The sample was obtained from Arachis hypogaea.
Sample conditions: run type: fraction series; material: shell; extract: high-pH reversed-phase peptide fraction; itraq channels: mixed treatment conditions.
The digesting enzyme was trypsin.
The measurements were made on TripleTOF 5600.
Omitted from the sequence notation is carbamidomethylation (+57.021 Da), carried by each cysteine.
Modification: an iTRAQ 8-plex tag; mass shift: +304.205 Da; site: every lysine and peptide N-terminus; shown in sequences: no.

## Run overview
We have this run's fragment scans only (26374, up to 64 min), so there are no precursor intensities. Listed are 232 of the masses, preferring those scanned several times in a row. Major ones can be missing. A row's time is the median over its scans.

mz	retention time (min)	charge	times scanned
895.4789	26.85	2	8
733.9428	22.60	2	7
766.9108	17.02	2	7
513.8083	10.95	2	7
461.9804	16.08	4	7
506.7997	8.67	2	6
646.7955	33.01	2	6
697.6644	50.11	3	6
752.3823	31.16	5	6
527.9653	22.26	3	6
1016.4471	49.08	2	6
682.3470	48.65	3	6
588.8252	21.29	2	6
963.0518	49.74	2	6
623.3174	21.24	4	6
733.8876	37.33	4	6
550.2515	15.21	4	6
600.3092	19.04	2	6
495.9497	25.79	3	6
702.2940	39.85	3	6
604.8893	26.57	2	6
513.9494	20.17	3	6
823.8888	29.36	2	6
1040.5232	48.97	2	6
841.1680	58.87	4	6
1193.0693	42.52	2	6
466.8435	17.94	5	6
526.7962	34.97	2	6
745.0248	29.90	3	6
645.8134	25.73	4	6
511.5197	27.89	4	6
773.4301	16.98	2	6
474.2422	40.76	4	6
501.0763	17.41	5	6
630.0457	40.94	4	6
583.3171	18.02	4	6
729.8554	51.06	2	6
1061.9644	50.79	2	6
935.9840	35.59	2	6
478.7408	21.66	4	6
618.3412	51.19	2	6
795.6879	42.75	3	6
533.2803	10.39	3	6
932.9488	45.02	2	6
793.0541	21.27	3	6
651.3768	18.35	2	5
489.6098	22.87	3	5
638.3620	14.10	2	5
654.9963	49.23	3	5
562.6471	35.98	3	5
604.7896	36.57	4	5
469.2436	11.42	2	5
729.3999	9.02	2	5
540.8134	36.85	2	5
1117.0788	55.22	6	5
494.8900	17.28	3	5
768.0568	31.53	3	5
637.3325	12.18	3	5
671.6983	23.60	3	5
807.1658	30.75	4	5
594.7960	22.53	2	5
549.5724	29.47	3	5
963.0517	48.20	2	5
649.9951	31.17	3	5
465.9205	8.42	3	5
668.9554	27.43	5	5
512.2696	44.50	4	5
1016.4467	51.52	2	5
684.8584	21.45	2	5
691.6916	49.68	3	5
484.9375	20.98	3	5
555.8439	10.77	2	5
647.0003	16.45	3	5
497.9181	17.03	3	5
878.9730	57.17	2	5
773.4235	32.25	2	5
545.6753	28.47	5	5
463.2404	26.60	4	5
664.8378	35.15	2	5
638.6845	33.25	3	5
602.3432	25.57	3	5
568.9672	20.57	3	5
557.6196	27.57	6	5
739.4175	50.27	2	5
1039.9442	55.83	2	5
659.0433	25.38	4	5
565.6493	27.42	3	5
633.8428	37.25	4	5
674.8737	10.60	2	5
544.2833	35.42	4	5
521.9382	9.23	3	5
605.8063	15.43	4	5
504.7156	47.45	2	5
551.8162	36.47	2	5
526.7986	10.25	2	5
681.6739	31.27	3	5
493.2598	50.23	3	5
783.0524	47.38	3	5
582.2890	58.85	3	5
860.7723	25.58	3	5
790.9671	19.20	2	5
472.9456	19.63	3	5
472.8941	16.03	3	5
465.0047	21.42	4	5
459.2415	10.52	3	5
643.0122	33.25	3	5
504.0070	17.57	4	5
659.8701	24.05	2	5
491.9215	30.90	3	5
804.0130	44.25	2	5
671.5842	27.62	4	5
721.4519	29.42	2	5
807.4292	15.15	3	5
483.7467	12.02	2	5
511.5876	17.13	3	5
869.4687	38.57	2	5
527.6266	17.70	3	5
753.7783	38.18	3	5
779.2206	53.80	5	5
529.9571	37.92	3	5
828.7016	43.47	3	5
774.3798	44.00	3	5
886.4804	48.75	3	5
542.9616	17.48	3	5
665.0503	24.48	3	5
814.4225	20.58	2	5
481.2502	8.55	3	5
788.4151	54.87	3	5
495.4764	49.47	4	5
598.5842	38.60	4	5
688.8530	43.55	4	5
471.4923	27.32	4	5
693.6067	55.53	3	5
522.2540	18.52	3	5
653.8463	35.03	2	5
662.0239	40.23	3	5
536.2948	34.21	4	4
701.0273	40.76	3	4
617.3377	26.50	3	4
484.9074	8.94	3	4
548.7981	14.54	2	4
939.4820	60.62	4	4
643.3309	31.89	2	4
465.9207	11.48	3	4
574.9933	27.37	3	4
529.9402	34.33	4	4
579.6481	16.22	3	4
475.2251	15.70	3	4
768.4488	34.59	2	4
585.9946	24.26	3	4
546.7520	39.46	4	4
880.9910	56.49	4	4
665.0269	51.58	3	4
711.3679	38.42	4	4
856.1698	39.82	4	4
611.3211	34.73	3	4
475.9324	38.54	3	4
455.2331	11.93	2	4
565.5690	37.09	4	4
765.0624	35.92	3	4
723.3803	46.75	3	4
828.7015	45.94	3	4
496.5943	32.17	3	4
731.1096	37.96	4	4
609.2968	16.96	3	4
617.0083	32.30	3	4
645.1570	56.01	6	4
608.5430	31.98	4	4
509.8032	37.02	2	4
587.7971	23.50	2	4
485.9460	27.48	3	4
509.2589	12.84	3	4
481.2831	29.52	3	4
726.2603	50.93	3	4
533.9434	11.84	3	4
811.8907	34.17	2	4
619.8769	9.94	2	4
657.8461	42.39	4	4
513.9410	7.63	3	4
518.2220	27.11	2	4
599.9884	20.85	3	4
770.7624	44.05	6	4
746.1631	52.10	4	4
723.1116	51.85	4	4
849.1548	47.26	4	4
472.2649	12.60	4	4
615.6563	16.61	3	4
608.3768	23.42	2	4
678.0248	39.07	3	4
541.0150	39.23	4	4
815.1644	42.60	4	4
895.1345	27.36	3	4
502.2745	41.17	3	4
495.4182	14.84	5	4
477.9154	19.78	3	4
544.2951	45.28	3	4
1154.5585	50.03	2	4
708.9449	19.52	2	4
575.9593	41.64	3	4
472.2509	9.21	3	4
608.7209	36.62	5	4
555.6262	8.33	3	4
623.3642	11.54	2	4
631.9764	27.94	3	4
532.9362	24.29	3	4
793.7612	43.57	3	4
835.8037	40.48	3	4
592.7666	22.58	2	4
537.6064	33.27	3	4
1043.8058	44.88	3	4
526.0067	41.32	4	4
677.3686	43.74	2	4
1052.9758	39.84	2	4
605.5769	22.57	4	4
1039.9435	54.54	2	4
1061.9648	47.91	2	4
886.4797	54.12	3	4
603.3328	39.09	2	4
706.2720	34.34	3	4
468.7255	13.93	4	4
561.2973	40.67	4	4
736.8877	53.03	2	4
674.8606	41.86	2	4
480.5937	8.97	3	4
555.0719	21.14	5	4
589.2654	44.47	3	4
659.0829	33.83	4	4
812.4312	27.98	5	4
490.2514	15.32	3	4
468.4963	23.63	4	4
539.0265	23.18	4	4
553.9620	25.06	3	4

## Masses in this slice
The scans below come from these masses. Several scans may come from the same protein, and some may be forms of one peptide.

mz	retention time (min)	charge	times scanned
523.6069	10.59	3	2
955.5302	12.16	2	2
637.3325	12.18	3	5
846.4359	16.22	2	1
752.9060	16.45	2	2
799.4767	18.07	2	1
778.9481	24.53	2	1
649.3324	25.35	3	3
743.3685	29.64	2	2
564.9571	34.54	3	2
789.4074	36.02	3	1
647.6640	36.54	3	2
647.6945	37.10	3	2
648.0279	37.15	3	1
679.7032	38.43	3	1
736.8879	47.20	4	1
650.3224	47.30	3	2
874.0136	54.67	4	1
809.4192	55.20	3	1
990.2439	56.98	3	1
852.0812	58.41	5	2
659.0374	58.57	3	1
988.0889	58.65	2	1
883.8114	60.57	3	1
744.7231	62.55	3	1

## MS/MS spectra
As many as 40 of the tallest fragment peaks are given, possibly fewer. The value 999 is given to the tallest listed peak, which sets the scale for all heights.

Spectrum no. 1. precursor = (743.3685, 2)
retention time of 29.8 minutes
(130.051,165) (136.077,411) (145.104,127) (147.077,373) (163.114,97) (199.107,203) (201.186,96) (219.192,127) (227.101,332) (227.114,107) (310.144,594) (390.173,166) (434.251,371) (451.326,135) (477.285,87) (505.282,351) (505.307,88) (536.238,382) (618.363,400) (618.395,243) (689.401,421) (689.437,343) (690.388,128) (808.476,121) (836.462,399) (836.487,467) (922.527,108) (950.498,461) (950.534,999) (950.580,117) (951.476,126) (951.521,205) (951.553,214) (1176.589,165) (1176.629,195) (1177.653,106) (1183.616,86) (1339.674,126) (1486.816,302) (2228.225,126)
Peak annotations:
- y1 +Q, 147.077
- y2 +Y, 310.144
- y4 +PE, 536.238
- b1 +E, 434.251
- b4 +ALA, 689.401
- b5 +F, 836.487
- b6 +N, 950.534
- b8 +PE, 1176.629
- b9 +Y, 1339.674
- y1-NH3, 130.051
- imm Y, 136.077
Leading candidate: EALAFNPEYQ - near certain, 99%

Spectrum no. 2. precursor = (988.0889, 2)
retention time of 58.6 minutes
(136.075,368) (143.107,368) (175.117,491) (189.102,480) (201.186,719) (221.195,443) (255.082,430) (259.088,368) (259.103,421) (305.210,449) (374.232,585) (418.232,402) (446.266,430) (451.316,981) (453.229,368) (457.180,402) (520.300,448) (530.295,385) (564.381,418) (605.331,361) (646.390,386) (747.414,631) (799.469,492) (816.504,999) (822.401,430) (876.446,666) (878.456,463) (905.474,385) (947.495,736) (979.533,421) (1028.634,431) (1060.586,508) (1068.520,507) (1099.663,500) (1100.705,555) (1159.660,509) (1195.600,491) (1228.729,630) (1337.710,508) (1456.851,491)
Peak annotations:
- y1 +R, 175.117
- y4 +TVA, 446.266
- y6 +VT, 646.390
- y8 +GL, 816.504
- y10 +LV, 1028.634
- y11 +A, 1099.663
- y12 +E, 1228.729
- b2 +SQ, 520.300
- b5 +GGI, 747.414
- b7 +EA, 947.495
- b8 +L, 1060.586
- b9 +V, 1159.660
- y5-NH3, 530.295
- y8-NH3, 799.469
- intact tag, 305.210
Leading candidate: SQGGIEALVGLVTTVAR - near certain, 99%

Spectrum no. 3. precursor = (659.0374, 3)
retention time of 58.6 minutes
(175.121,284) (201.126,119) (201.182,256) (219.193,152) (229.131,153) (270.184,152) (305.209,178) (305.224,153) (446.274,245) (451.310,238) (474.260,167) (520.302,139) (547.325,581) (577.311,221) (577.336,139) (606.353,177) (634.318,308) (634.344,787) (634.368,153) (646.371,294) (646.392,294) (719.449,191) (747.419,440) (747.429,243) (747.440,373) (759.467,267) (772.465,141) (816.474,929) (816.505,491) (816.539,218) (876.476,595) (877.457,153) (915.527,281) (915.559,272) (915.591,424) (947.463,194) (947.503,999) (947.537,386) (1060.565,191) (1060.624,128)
Same neutral mass as scan 2, at another charge and at about the same time. Recurring here: scan 2's b2, b5, b7, y1, y4, y6 and y8.
Peak annotations:
- y1 +R, 175.121
- y4 +TVA, 446.274
- y5 +T, 547.325
- y6 +V, 646.392
- y7 +L, 759.467
- y8 +G, 816.505
- y9 +V, 915.559
- b2 +SQ, 520.302
- b4 +GG, 634.344
- b5 +I, 747.429
- b6 +E, 876.476
- b7 +A, 947.503
- y2-NH3, 229.131
- y12-NH3++, 606.353
- int. VT, 201.126
Leading candidate: SQGGIEALVGLVTTVAR - near certain, 99%

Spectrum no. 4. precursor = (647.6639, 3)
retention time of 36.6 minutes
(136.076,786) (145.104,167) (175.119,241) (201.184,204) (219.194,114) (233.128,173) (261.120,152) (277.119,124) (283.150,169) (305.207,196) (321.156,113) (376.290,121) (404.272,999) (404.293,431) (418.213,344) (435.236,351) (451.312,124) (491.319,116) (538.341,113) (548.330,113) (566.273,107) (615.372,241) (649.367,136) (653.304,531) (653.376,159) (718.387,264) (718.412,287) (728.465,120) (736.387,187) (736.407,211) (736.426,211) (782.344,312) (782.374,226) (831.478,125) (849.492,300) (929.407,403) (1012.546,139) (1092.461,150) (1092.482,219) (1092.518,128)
Peak annotations:
- y1 +R, 175.119
- y3 +PY, 435.236
- y4 +M, 566.273
- y5 +S, 653.304
- y6 +E, 782.344
- y7 +F, 929.407
- y8 +Y, 1092.482
- b1 +V, 404.272
- b2 +S, 491.319
- b3 +G, 548.330
- b4 +T, 649.367
- b5 +S, 736.407
- b6 +I, 849.492
- b7 +Y, 1012.546
- y2-NH3, 321.156
- y3-NH3, 418.213
- b5-H2O, 718.412
- b6-H2O, 831.478
- a1, 376.290
- int. PY-CO, 233.128
- int. PY, 261.120
- int. FE, 277.119
- imm Y, 136.076
Leading candidate: VSGTSIYFESMPYR - near certain, 99%

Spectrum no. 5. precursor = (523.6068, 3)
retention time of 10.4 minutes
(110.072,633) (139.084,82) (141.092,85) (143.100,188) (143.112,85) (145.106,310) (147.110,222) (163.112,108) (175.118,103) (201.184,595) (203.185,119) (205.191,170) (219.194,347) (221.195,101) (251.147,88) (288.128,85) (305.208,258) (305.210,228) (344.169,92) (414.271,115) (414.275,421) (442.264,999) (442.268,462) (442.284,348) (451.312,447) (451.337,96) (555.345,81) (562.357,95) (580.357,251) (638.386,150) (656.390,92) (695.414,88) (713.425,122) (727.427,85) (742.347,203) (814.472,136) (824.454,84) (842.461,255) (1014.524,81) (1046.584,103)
Peak annotations:
- y1 +K, 451.312
- y2 +E, 580.357
- y3 +F, 727.427
- y4 +D, 842.461
- y6 +GD, 1014.524
- b2 +LH, 555.345
- y2-H2O, 562.357
- y4-H2O, 824.454
- imm H, 110.072
- intact tag, 305.210
Leading candidate: LHGDDFEK - likely, 75% or something else - long shot, 25%

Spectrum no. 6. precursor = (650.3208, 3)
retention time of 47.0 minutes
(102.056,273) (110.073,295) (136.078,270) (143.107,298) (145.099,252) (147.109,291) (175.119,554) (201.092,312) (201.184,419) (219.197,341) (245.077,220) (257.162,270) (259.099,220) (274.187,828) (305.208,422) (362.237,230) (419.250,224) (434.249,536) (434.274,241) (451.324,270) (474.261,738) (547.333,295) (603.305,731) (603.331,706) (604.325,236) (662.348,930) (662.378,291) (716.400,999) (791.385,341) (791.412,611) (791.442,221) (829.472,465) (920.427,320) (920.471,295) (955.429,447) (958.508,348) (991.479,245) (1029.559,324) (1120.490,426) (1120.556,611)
Peak annotations:
- y1 +R, 175.119
- y2 +V, 274.187
- y4 +AE, 474.261
- y5 +E, 603.305
- y6 +I, 716.400
- y7 +L, 829.472
- y8 +E, 958.508
- y9 +A, 1029.559
- b1 +E, 434.249
- b2 +L, 547.333
- b3 +D, 662.378
- b4 +E, 791.412
- b5 +E, 920.427
- b6 +A, 991.479
- y2-NH3, 257.162
- int. DE, 245.077
- intact tag, 305.208
Leading candidate: ELDEEAELIEAEVR - near certain, 99%

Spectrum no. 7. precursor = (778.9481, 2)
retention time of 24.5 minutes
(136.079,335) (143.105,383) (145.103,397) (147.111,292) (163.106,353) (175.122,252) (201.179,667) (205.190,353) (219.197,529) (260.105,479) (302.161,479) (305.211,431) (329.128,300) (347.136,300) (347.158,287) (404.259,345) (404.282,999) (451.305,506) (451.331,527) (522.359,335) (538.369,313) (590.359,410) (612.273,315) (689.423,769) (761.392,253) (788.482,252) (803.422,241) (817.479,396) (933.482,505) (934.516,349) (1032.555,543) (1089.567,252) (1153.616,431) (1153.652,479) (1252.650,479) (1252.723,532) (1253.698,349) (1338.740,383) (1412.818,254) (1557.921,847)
Peak annotations:
- y2 +AK, 522.359
- y7, 1153.652
- b1 +V, 404.282
- b2 +W, 590.359
- b3 +V, 689.423
- b4 +Q, 817.479
- b7-NH3, 1089.567
- int. QSM-H2O, 329.128
- int. QSM, 347.136
- intact tag, 305.211
Leading candidate: VWVQSMAK - very likely, 95%

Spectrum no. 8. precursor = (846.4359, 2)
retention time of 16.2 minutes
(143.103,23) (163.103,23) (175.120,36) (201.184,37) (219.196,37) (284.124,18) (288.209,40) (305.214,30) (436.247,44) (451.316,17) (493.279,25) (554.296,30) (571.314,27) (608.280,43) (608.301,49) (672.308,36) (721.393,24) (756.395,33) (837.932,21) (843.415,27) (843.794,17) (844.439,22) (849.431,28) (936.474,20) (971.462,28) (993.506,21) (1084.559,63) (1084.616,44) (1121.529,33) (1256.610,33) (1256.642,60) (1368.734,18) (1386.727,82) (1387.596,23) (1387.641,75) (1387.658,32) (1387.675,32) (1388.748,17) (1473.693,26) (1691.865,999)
Peak annotations:
- y1 +R, 175.120
- y2 +I, 288.209
- y5 +PGE, 571.314
- y7 +GQ, 756.395
- y8 +S, 843.415
- y10 +LQ, 1084.559
- y12 +GD, 1256.610
- b1 +M, 436.247
- b2 +G, 493.279
- b3 +D, 608.301
- b4 +L, 721.393
- b5 +Q, 849.431
- b6 +S, 936.474
- b7 +G, 993.506
- y5-NH3, 554.296
- b11-NH3, 1387.641
- precursor-NH3++, 837.932
- precursor, 1691.865
- int. PGE, 284.124
- intact tag, 305.214
Leading candidate: MGDLQSGQPGEIR - near certain, 99%

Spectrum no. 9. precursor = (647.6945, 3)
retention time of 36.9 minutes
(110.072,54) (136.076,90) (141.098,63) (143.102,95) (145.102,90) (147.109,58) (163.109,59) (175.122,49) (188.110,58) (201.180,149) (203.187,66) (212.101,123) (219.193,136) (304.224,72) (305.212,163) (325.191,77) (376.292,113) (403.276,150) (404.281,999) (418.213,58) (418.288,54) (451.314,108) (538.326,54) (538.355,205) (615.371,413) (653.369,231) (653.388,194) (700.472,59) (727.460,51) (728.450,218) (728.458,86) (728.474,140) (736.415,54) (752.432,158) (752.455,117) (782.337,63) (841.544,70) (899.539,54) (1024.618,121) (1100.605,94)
Peak annotations:
- y1 +K, 451.314
- y2 +S, 538.355
- y3 +D, 653.369
- y4 +V, 752.455
- y8, 1100.605
- b1 +V, 404.281
- b3 +PN, 615.371
- b4 +L, 728.458
- b5 +I, 841.544
- b8-H2O, 1024.618
- a1, 376.292
- int. PN, 212.101
- intact tag, 305.212
Leading candidate: VPNLIGGSFVDSK - near certain, 99%

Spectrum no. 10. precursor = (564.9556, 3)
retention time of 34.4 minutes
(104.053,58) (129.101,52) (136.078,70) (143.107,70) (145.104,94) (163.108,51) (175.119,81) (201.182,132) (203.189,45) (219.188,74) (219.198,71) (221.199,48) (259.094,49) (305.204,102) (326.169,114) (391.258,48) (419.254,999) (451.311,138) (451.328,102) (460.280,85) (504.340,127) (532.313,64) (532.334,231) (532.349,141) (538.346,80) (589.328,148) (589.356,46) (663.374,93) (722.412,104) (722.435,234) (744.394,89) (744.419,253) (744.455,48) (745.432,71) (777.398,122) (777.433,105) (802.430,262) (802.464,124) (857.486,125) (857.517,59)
Peak annotations: nothing assigned
Leading candidate: no confident match

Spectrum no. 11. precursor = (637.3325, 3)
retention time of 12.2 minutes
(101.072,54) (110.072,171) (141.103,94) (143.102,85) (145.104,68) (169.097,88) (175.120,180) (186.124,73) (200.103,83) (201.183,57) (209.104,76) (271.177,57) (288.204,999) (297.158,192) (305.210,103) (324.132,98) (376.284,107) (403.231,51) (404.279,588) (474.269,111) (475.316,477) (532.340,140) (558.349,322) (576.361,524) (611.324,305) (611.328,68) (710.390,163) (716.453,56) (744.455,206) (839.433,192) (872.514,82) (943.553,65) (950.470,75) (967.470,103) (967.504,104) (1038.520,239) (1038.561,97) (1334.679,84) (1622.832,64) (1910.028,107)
Peak annotations:
- y1 +R, 175.120
- y2 +L, 288.204
- y3 +D, 403.231
- y4 +A, 474.269
- y5 +H, 611.328
- y6 +V, 710.390
- y7 +E, 839.433
- y8 +Q, 967.504
- y9 +A, 1038.520
- y12 +PAQ, 1334.679
- b1 +V, 404.279
- b2 +A, 475.316
- b3 +T, 576.361
- b5 +PA, 744.455
- b6 +Q, 872.514
- b7 +A, 943.553
- b13, 1622.832
- y2-NH3, 271.177
- y5-H2O++, 297.158
- y8-NH3, 950.470
- b3-H2O, 558.349
- a1, 376.284
- precursor, 1910.028
- int. PA-CO, 141.103
- int. PA, 169.097
- int. AQ, 200.103
- int. HA, 209.104
- int. HAD, 324.132
- imm Q, 101.072
- imm H, 110.072
- intact tag, 305.210
Leading candidate: VATPAQAQEVHADLR - near certain, 99%

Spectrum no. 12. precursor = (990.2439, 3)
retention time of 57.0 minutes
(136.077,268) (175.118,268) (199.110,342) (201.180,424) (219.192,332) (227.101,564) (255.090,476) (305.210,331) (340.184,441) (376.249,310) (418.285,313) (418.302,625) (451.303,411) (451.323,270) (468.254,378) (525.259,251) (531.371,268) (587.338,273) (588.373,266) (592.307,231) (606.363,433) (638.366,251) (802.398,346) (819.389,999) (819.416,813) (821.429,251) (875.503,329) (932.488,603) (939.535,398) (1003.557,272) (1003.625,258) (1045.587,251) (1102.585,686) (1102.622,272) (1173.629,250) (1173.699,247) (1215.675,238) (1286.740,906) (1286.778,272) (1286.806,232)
Peak annotations:
- y1 +R, 175.118
- y8, 819.416
- y9 +I, 932.488
- y10 +I, 1045.587
- y11 +G, 1102.585
- y12 +L, 1215.675
- b1 +L, 418.302
- b6, 875.503
- b7 +Q, 1003.557
- b9 +LG, 1173.699
- b10 +L, 1286.778
- y8-NH3, 802.398
- y23-NH3++, 1173.629
- b3-H2O, 588.373
- int. LPE, 340.184
- intact tag, 305.210
Leading candidate: LSTPTAQLGLPELQLGIIPGFGGTQR - very likely, 85% or something else - long shot, 15%

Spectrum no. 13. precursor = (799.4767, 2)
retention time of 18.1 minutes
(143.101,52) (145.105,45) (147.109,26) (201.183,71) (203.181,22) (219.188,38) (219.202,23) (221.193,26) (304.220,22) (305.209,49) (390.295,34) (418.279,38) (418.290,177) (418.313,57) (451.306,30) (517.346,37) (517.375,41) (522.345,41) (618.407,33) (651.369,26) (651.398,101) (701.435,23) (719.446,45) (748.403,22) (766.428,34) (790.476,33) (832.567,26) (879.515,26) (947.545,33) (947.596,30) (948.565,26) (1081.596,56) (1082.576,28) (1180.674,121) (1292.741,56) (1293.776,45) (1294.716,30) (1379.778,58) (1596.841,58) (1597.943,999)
Peak annotations:
- y2 +AK, 522.345
- y3 +E, 651.398
- y4 +N(deam), 766.428
- y5 +L, 879.515
- y7 +TT, 1081.596
- y8 +V, 1180.674
- b1 +I, 418.290
- b2 +V, 517.375
- b3 +T, 618.407
- b4 +T, 719.446
- y4-H2O, 748.403
- a1, 390.295
- precursor-H2O++, 790.476
- intact tag, 305.209
Leading candidate: IVTTLN(deam)EAK - near certain, 98%

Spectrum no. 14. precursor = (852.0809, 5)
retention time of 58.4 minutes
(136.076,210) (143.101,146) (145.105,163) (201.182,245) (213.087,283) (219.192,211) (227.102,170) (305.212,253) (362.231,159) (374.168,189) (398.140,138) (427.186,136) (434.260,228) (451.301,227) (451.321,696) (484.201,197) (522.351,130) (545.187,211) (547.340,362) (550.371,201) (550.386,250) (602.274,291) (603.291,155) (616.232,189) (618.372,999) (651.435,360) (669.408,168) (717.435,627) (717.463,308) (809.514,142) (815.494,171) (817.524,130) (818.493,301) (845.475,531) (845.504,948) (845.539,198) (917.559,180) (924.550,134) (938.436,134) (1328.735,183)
Peak annotations:
- y1 +K, 451.321
- y2 +V, 550.386
- y3 +T, 651.435
- y5 +SA, 809.514
- b1 +E, 434.260
- b2 +L, 547.340
- b3 +A, 618.372
- b4 +V, 717.435
- b5 +Q, 845.504
- b6-H2O, 924.550
- int. PD, 213.087
- int. PE, 227.102
- int. NSAT, 374.168
- int. PDVD, 427.186
- int. PDVDG, 484.201
- intact tag, 305.212
Leading candidate: ELAVQPDVDGFLVGGASLKPEFIDIINSATVK picked at isotope +1 - likely, 65% or ELAVQPDVDGFLVGGASLKPEFIDIIN(deam)SATVK - long shot, 20% or something else - long shot, 15%
Either deamidation, or the instrument picked a heavier isotope.

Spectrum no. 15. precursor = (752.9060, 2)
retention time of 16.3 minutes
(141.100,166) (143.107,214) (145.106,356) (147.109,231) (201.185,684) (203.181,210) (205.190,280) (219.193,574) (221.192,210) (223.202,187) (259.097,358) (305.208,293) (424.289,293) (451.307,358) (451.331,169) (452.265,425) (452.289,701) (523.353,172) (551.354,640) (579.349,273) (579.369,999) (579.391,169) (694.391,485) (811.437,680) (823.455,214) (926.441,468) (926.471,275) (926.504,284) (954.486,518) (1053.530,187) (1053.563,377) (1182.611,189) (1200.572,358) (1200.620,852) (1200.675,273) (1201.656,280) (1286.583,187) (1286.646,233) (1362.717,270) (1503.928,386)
Peak annotations:
- y3 +GAK, 579.369
- y4 +N(deam), 694.391
- y5 +E, 823.455
- y6 +M, 954.486
- y7 +V, 1053.563
- b1 +F, 452.289
- b2 +V, 551.354
- b4 +ME, 811.437
- b5 +N(deam), 926.471
- a1, 424.289
- a2, 523.353
Leading candidate: FVMEN(deam)GAK - near certain, 98%

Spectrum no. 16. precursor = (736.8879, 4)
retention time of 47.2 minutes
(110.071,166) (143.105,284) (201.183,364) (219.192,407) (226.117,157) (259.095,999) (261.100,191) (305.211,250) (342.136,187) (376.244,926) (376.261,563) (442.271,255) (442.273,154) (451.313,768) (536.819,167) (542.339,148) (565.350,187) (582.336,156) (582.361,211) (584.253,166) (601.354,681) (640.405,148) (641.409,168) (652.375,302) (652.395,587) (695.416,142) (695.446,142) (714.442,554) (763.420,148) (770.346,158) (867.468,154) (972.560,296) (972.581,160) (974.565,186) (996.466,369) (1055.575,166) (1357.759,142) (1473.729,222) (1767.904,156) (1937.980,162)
Peak annotations:
- y1 +K, 451.313
- y2 +N, 565.350
- y3 +S, 652.395
- b1 +A, 376.244
- b3 +PQ, 601.354
- b4 +L, 714.442
- b7 +PED, 1055.575
- b12, 1767.904
- b14 +IG, 1937.980
- y4-NH3, 763.420
- int. PEDIE, 584.253
- imm H, 110.071
- intact tag, 305.211
Leading candidate: APQLPEDIEWHFIGNLQSNK - very likely, 90%

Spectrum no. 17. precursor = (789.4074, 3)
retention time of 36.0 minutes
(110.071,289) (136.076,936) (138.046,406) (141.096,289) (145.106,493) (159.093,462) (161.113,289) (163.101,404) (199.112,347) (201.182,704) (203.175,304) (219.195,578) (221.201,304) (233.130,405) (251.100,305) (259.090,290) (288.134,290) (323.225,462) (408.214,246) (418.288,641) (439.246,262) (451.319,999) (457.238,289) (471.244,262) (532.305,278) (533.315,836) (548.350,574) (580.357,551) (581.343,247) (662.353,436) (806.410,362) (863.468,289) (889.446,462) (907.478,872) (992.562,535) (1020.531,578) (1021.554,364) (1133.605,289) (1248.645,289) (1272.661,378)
Peak annotations:
- y1 +K, 451.319
- y2 +E, 580.357
- b1 +L, 418.288
- b2 +D, 533.315
- b3 +E, 662.353
- b6 +STG, 907.478
- b7 +L, 1020.531
- b8 +I, 1133.605
- b9 +D, 1248.645
- b6-H2O, 889.446
- imm Y, 136.076
Leading candidate: LDESTGLIDYDM(ox)LEK - very likely, 90%

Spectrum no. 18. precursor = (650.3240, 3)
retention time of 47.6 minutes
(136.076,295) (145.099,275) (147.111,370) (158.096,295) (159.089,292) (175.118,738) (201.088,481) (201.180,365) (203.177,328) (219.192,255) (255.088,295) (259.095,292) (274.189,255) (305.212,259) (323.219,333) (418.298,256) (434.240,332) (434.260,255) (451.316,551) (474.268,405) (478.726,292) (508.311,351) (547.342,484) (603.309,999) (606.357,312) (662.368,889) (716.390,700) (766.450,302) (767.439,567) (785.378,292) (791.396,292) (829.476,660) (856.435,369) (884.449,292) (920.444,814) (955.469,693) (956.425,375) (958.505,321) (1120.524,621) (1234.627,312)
The same precursor as scan 6. Shared peaks include scan 6's b5, y1, y2, y4, y5, y6, y7 and y8.
Peak annotations:
- y1 +R, 175.118
- y2 +V, 274.189
- y4 +AE, 474.268
- y5 +E, 603.309
- y6 +I, 716.390
- y7 +L, 829.476
- y8 +E, 958.505
- b1 +E, 434.260
- b2 +L, 547.342
- b3 +D, 662.368
- b4 +E, 791.396
- b5 +E, 920.444
- b7 +AE, 1120.524
- int. EA, 201.088
- intact tag, 305.212
Leading candidate: ELDEEAELIEAEVR - near certain, 99%

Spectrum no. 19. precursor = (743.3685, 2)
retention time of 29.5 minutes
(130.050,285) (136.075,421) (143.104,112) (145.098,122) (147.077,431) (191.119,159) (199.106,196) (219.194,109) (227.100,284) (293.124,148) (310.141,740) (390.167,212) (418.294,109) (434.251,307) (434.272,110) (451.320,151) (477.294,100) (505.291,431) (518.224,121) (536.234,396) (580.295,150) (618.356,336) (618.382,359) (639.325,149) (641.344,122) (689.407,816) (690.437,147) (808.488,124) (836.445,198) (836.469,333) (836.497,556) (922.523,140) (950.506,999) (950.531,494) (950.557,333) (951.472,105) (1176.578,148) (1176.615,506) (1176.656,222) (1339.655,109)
The same precursor as scan 1 and at about the same time. Recurring here: that scan's b1, b4, b5, b6, b8, y1, y2 and y4.
Peak annotations:
- y1 +Q, 147.077
- y2 +Y, 310.141
- y4 +PE, 536.234
- b1 +E, 434.251
- b2 +A, 505.291
- b3 +L, 618.382
- b4 +A, 689.407
- b5 +F, 836.469
- b6 +N, 950.531
- b8 +PE, 1176.615
- y1-NH3, 130.050
- y4-H2O, 518.224
- a2, 477.294
- a5, 808.488
- a6, 922.523
- int. PE-CO, 199.106
- int. PE, 227.100
- int. PEY, 390.167
- imm Y, 136.075
Leading candidate: EALAFNPEYQ - near certain, 99%

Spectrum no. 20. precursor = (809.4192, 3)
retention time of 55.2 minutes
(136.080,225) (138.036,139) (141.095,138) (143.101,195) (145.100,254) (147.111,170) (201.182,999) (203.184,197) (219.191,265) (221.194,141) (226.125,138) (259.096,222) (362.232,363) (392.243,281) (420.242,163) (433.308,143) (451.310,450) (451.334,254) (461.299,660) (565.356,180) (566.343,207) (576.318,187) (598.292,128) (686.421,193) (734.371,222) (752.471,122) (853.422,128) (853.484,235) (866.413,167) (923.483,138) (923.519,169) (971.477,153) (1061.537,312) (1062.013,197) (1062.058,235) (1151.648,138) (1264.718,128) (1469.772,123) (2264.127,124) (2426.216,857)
Peak annotations:
- y1 +K, 451.310
- y4 +GML, 752.471
- b1 +G, 362.232
- b4 +QDE, 734.371
- b12++, 866.413
- y1-H2O, 433.308
Leading candidate: GQDEFFRDFVEGMLK - very likely, 90%

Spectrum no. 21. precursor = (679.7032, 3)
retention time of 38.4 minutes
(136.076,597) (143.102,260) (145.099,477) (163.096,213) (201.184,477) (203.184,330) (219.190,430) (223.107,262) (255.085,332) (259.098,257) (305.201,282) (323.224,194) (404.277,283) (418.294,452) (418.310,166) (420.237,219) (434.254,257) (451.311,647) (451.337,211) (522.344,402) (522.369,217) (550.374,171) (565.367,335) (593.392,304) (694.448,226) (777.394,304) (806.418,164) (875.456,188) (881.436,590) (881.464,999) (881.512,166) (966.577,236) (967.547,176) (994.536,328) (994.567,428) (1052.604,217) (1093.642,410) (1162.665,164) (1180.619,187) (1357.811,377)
Peak annotations:
- y1 +K, 451.311
- y3 +AA, 593.392
- y4 +T, 694.448
- b1 +L, 418.294
- b2 +F, 565.367
- b6, 881.464
- b7 +L, 994.536
- imm Y, 136.076
Leading candidate: LFDSGGLVSYTAAK - near certain, 99%

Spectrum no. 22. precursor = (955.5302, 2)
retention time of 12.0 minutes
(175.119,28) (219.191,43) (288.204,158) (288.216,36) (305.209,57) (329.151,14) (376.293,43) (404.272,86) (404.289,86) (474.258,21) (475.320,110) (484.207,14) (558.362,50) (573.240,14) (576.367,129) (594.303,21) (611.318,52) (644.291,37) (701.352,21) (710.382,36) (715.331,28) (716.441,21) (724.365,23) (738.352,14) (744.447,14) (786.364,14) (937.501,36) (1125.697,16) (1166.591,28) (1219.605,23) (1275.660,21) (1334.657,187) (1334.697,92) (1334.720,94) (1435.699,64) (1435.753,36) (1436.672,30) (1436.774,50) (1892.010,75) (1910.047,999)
The same neutral mass as scan 11, at another charge and at about the same time. Shared peaks include scan 11's b3, b5, y1, y2, y4, y5, y6 and y12.
Peak annotations:
- y1 +R, 175.119
- y2 +L, 288.204
- y4 +AD, 474.258
- y5 +H, 611.318
- y6 +V, 710.382
- y10, 1166.591
- y12 +PA, 1334.697
- y13 +T, 1435.753
- b1 +V, 404.289
- b2 +A, 475.320
- b3 +T, 576.367
- b5 +PA, 744.447
- b11, 1436.774
- y5-NH3, 594.303
- y11-H2O, 1219.605
- b3-H2O, 558.362
- a1, 376.293
- precursor, 1910.047
Leading candidate: VATPAQAQEVHADLR - near certain, 99%

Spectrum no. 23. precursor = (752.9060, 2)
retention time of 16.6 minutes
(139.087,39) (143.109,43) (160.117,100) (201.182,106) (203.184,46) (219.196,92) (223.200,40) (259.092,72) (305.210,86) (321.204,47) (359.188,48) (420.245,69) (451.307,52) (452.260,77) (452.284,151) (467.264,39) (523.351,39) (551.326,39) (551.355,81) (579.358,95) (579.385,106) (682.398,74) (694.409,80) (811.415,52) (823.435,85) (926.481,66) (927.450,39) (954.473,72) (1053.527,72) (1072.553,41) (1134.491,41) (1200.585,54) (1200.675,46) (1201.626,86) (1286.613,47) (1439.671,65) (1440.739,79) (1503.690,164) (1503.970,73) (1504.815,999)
Same precursor as scan 15 and at about the same time. The peaks in common include that scan's b1, b2, b5 and y6.
Peak annotations:
- y3 +GAK, 579.385
- y4 +N(deam), 694.409
- y5 +E, 823.435
- y6 +M, 954.473
- b1 +F, 452.284
- b2 +V, 551.355
- b3 +M, 682.398
- b5 +EN(deam), 926.481
- a2, 523.351
Leading candidate: FVMEN(deam)GAK - near certain, 99%

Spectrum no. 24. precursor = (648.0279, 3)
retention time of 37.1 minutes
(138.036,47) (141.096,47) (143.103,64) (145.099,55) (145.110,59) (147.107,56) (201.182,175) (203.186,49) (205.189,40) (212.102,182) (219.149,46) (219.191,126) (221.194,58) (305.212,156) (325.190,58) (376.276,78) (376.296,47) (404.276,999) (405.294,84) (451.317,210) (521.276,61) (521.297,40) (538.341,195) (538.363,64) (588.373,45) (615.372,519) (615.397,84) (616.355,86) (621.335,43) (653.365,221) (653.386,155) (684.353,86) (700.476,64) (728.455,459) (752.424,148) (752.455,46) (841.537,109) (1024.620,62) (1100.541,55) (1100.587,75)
Peak annotations:
- y1 +K, 451.317
- y2 +S, 538.341
- y3 +D, 653.386
- y4 +V, 752.455
- y8, 1100.587
- b1 +V, 404.276
- b3 +PN, 615.372
- b4 +L, 728.455
- b5 +I, 841.537
- b8-H2O, 1024.620
- int. PN, 212.102
- intact tag, 305.212
Leading candidate: VPNLIGGSFVDSK picked at isotope +1 - very likely, 90%

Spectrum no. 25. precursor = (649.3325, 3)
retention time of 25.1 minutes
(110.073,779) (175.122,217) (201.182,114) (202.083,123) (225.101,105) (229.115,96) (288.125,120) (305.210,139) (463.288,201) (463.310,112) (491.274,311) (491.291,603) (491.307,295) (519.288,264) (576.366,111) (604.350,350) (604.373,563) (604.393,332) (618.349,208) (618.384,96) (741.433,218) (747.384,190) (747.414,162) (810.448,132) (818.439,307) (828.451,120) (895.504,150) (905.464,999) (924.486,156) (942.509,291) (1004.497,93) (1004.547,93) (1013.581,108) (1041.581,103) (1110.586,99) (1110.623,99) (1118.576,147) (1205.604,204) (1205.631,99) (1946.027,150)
Peak annotations:
- y1 +R, 175.122
- y5, 519.288
- y6 +V, 618.349
- y7 +E, 747.414
- y8 +A, 818.439
- y9 +S, 905.464
- y10 +V, 1004.547
- y11 +N, 1118.576
- y12 +S, 1205.604
- b1 +W, 491.291
- b2 +I, 604.373
- b3 +H, 741.433
- b4 +S, 828.451
- b5 +N, 942.509
- b6 +V, 1041.581
- b4-H2O, 810.448
- b5-H2O, 924.486
- b7-H2O, 1110.586
- a6, 1013.581
- precursor, 1946.027
- int. SN, 202.083
- imm H, 110.073
- intact tag, 305.210
Leading candidate: WIHSNVSAEVASSVR - near certain, 99%

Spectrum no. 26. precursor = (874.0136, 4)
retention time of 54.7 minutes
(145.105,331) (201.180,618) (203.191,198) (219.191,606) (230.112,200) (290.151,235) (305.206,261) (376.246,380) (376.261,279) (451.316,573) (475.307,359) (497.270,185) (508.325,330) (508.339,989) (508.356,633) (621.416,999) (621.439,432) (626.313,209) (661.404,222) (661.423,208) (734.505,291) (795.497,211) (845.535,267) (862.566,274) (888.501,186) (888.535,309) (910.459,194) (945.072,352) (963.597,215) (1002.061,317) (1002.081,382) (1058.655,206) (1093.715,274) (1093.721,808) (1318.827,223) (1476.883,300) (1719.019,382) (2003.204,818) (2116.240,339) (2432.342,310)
Peak annotations:
- y1 +K, 451.316
- y2 +G, 508.339
- y3 +I, 621.416
- y4 +L, 734.505
- y5 +Q, 862.566
- y6 +T, 963.597
- b1 +A, 376.246
- b4 +VSV, 661.423
- b5 +K, 1093.721
- b7 +PQ, 1318.827
- b9 +TG, 1476.883
- b10++ +I, 795.497
- b11 +E, 1719.019
- b12++ +G, 888.535
- b13++ +L, 945.072
- b14 +N, 2003.204
- b14++, 1002.081
- b15 +I, 2116.240
- y5-NH3, 845.535
- int. QT, 230.112
- int. PQTGI, 497.270
- int. PQTGIE, 626.313
Leading candidate: AVSVKPQTGIEGLNIAEDVTQLIGK - near certain, 99%

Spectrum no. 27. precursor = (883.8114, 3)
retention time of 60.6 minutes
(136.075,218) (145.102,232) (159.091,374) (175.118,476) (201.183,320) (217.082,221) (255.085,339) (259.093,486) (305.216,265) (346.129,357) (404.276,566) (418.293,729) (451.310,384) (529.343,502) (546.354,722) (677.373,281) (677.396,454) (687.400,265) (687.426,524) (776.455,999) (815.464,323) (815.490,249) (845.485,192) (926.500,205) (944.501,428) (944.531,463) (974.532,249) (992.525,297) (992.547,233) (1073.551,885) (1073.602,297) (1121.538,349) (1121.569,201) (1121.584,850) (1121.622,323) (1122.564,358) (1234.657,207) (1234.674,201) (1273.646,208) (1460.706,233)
Peak annotations:
- y1 +R, 175.118
- y5, 529.343
- y7 +SA, 687.426
- y8 +Q, 815.464
- y9 +E, 944.501
- y10 +E, 1073.551
- y12 +SL, 1273.646
- b1 +I, 418.293
- b2 +Q, 546.354
- b3 +M, 677.396
- b4 +V, 776.455
- b6 +SE, 992.547
- b7 +E, 1121.584
- b8 +I, 1234.657
- y9-H2O, 926.500
- b5-H2O, 845.485
- b6-H2O, 974.532
- int. SE, 217.082
- int. EE, 259.093
Leading candidate: IQMVSEEIAASLEEQSAGALLR - near certain, 99%

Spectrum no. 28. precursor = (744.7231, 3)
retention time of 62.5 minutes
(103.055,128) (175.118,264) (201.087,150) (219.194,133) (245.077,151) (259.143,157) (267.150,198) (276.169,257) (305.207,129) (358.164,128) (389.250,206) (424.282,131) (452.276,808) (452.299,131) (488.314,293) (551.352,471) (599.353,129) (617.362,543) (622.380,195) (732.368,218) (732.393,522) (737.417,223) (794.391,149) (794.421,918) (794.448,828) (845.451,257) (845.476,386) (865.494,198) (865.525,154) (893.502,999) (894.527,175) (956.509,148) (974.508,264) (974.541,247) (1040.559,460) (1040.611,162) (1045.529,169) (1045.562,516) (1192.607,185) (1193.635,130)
Peak annotations:
- y1 +R, 175.118
- y2 +T, 276.169
- y3 +L, 389.250
- y4 +V, 488.314
- y5 +E, 617.362
- y6 +N(deam), 732.393
- y7 +L, 845.476
- y8 +E, 974.508
- y9 +A, 1045.562
- y10 +F, 1192.607
- b1 +F, 452.276
- b2 +V, 551.352
- b3 +A, 622.380
- b4 +D, 737.417
- b5 +G, 794.448
- b6 +V, 893.502
- b7 +F, 1040.559
- y2-NH3, 259.143
- y5-H2O, 599.353
- y8-H2O, 956.509
- a1, 424.282
- int. AE, 201.087
- int. N(deam)E, 245.077
Leading candidate: FVADGVFFAELN(deam)EVLTR - near certain, 99%

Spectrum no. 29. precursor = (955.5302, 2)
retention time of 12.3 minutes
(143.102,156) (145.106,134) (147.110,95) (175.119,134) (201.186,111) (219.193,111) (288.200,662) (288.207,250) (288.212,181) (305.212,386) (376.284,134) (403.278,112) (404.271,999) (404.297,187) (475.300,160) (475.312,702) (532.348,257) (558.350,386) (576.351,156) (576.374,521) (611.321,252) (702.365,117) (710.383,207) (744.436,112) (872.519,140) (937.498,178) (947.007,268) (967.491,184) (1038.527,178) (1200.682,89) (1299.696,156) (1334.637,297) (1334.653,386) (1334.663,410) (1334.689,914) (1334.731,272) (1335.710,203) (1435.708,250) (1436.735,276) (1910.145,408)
Same precursor as scan 22 and at about the same time. Shared peaks include that scan's b2, b3, b5, y1, y2, y5, y6 and y12.
Peak annotations:
- y1 +R, 175.119
- y2 +L, 288.200
- y5 +HAD, 611.321
- y6 +V, 710.383
- y8 +QE, 967.491
- y9 +A, 1038.527
- y12 +PAQ, 1334.689
- y13 +T, 1435.708
- b1 +V, 404.271
- b2 +A, 475.312
- b3 +T, 576.374
- b5 +PA, 744.436
- b6 +Q, 872.519
- b10, 1299.696
- b3-H2O, 558.350
- a1, 376.284
- precursor-NH3++, 947.007
- intact tag, 305.212
Leading candidate: VATPAQAQEVHADLR - near certain, 99%

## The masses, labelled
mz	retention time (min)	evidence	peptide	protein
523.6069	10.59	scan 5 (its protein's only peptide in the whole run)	LHGDDFEK (uncertain)	Lunapark zinc ribbon domain-containing protein (A0A445C0D0), if the peptide is right (rests on one peptide)
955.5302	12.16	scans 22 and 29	VATPAQAQEVHADLR	Triosephosphate isomerase (A0A444Y8D3)
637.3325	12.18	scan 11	VATPAQAQEVHADLR	Triosephosphate isomerase (A0A444Y8D3)
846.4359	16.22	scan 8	MGDLQSGQPGEIR	Peroxidase (A0A445B449)
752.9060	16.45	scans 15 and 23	FVMEN(deam)GAK	40S ribosomal protein S3 (A0A0A6ZDX8)
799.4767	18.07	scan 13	IVTTLN(deam)EAK	Triosephosphate isomerase (A0A444Y8D3)
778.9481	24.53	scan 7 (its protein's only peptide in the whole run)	VWVQSMAK	Activator of Hsp90 ATPase AHSA1-like N-terminal domain-containing protein (A0A444YH54) (rests on one peptide)
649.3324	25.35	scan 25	WIHSNVSAEVASSVR	Triosephosphate isomerase (A0A444Y8D3)
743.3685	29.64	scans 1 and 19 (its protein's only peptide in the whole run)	EALAFNPEYQ	Mitogen-activated protein kinase (A0A445DQP0) (rests on one peptide)
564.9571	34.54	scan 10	unknown	-
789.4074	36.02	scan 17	LDESTGLIDYDM(ox)LEK	Serine hydroxymethyltransferase (A0A445BCA2)
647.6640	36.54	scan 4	VSGTSIYFESMPYR	Serine hydroxymethyltransferase (A0A445BCA2)
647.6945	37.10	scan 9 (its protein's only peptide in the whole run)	VPNLIGGSFVDSK	methylmalonate-semialdehyde dehydrogenase (CoA acylating) (A0A444ZX37) (rests on one peptide)
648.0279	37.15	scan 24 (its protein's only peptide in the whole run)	VPNLIGGSFVDSK picked at isotope +1	methylmalonate-semialdehyde dehydrogenase (CoA acylating) (A0A444ZX37) (rests on one peptide)
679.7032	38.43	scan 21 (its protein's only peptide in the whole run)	LFDSGGLVSYTAAK	Nuclear pore complex protein NUP43 (A0A445AVB7) (rests on one peptide)
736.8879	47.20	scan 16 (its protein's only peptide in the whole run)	APQLPEDIEWHFIGNLQSNK	Pyridoxal phosphate homeostasis protein (A0A445DJX5) (rests on one peptide)
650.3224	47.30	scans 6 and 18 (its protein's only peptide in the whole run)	ELDEEAELIEAEVR	MORN repeat-containing protein (A0A445BWB3) (rests on one peptide)
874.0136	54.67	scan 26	AVSVKPQTGIEGLNIAEDVTQLIGK	a variant or close relative of Cysteine synthase (A0A445DQT8)
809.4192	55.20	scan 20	GQDEFFRDFVEGMLK	Peroxidase (A0A445B449)
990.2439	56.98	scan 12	LSTPTAQLGLPELQLGIIPGFGGTQR	Uncharacterized protein (A0A445AWT5)
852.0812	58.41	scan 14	ELAVQPDVDGFLVGGASLKPEFIDIINSATVK picked at isotope +1 (uncertain)	a variant or close relative of Triosephosphate isomerase (A0A444Y8D3)
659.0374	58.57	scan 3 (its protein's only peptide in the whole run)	SQGGIEALVGLVTTVAR	Signal recognition particle subunit SRP72 (A0A444ZS74) (rests on one peptide)
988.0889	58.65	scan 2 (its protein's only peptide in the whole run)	SQGGIEALVGLVTTVAR	Signal recognition particle subunit SRP72 (A0A444ZS74) (rests on one peptide)
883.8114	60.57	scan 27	IQMVSEEIAASLEEQSAGALLR	Conserved oligomeric Golgi complex subunit 7 (A0A445A727)
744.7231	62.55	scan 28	FVADGVFFAELN(deam)EVLTR	40S ribosomal protein S3 (A0A0A6ZDX8)

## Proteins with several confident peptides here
- Scans 4 and 17: 2 peptides of Serine hydroxymethyltransferase (Ahy_A10g051287, A0A445BCA2). These scans cover residues 217-245 of its 529 residues.
- Scans 8 and 20: 2 peptides of Peroxidase (Ahy_A10g047994, A0A445B449). These scans cover residues 289-316 of its 344 residues.
- Scans 11, 13, 14, 22, 25 and 29: 4 peptides of Triosephosphate isomerase (Ahy_B08g094191, A0A444Y8D3) or of its close relatives.
- Scans 15, 23 and 28: 2 peptides of 40S ribosomal protein S3 (Ahy_A01g001693, A0A0A6ZDX8). These scans cover residues 12-28 and 126-133 of its 244 residues.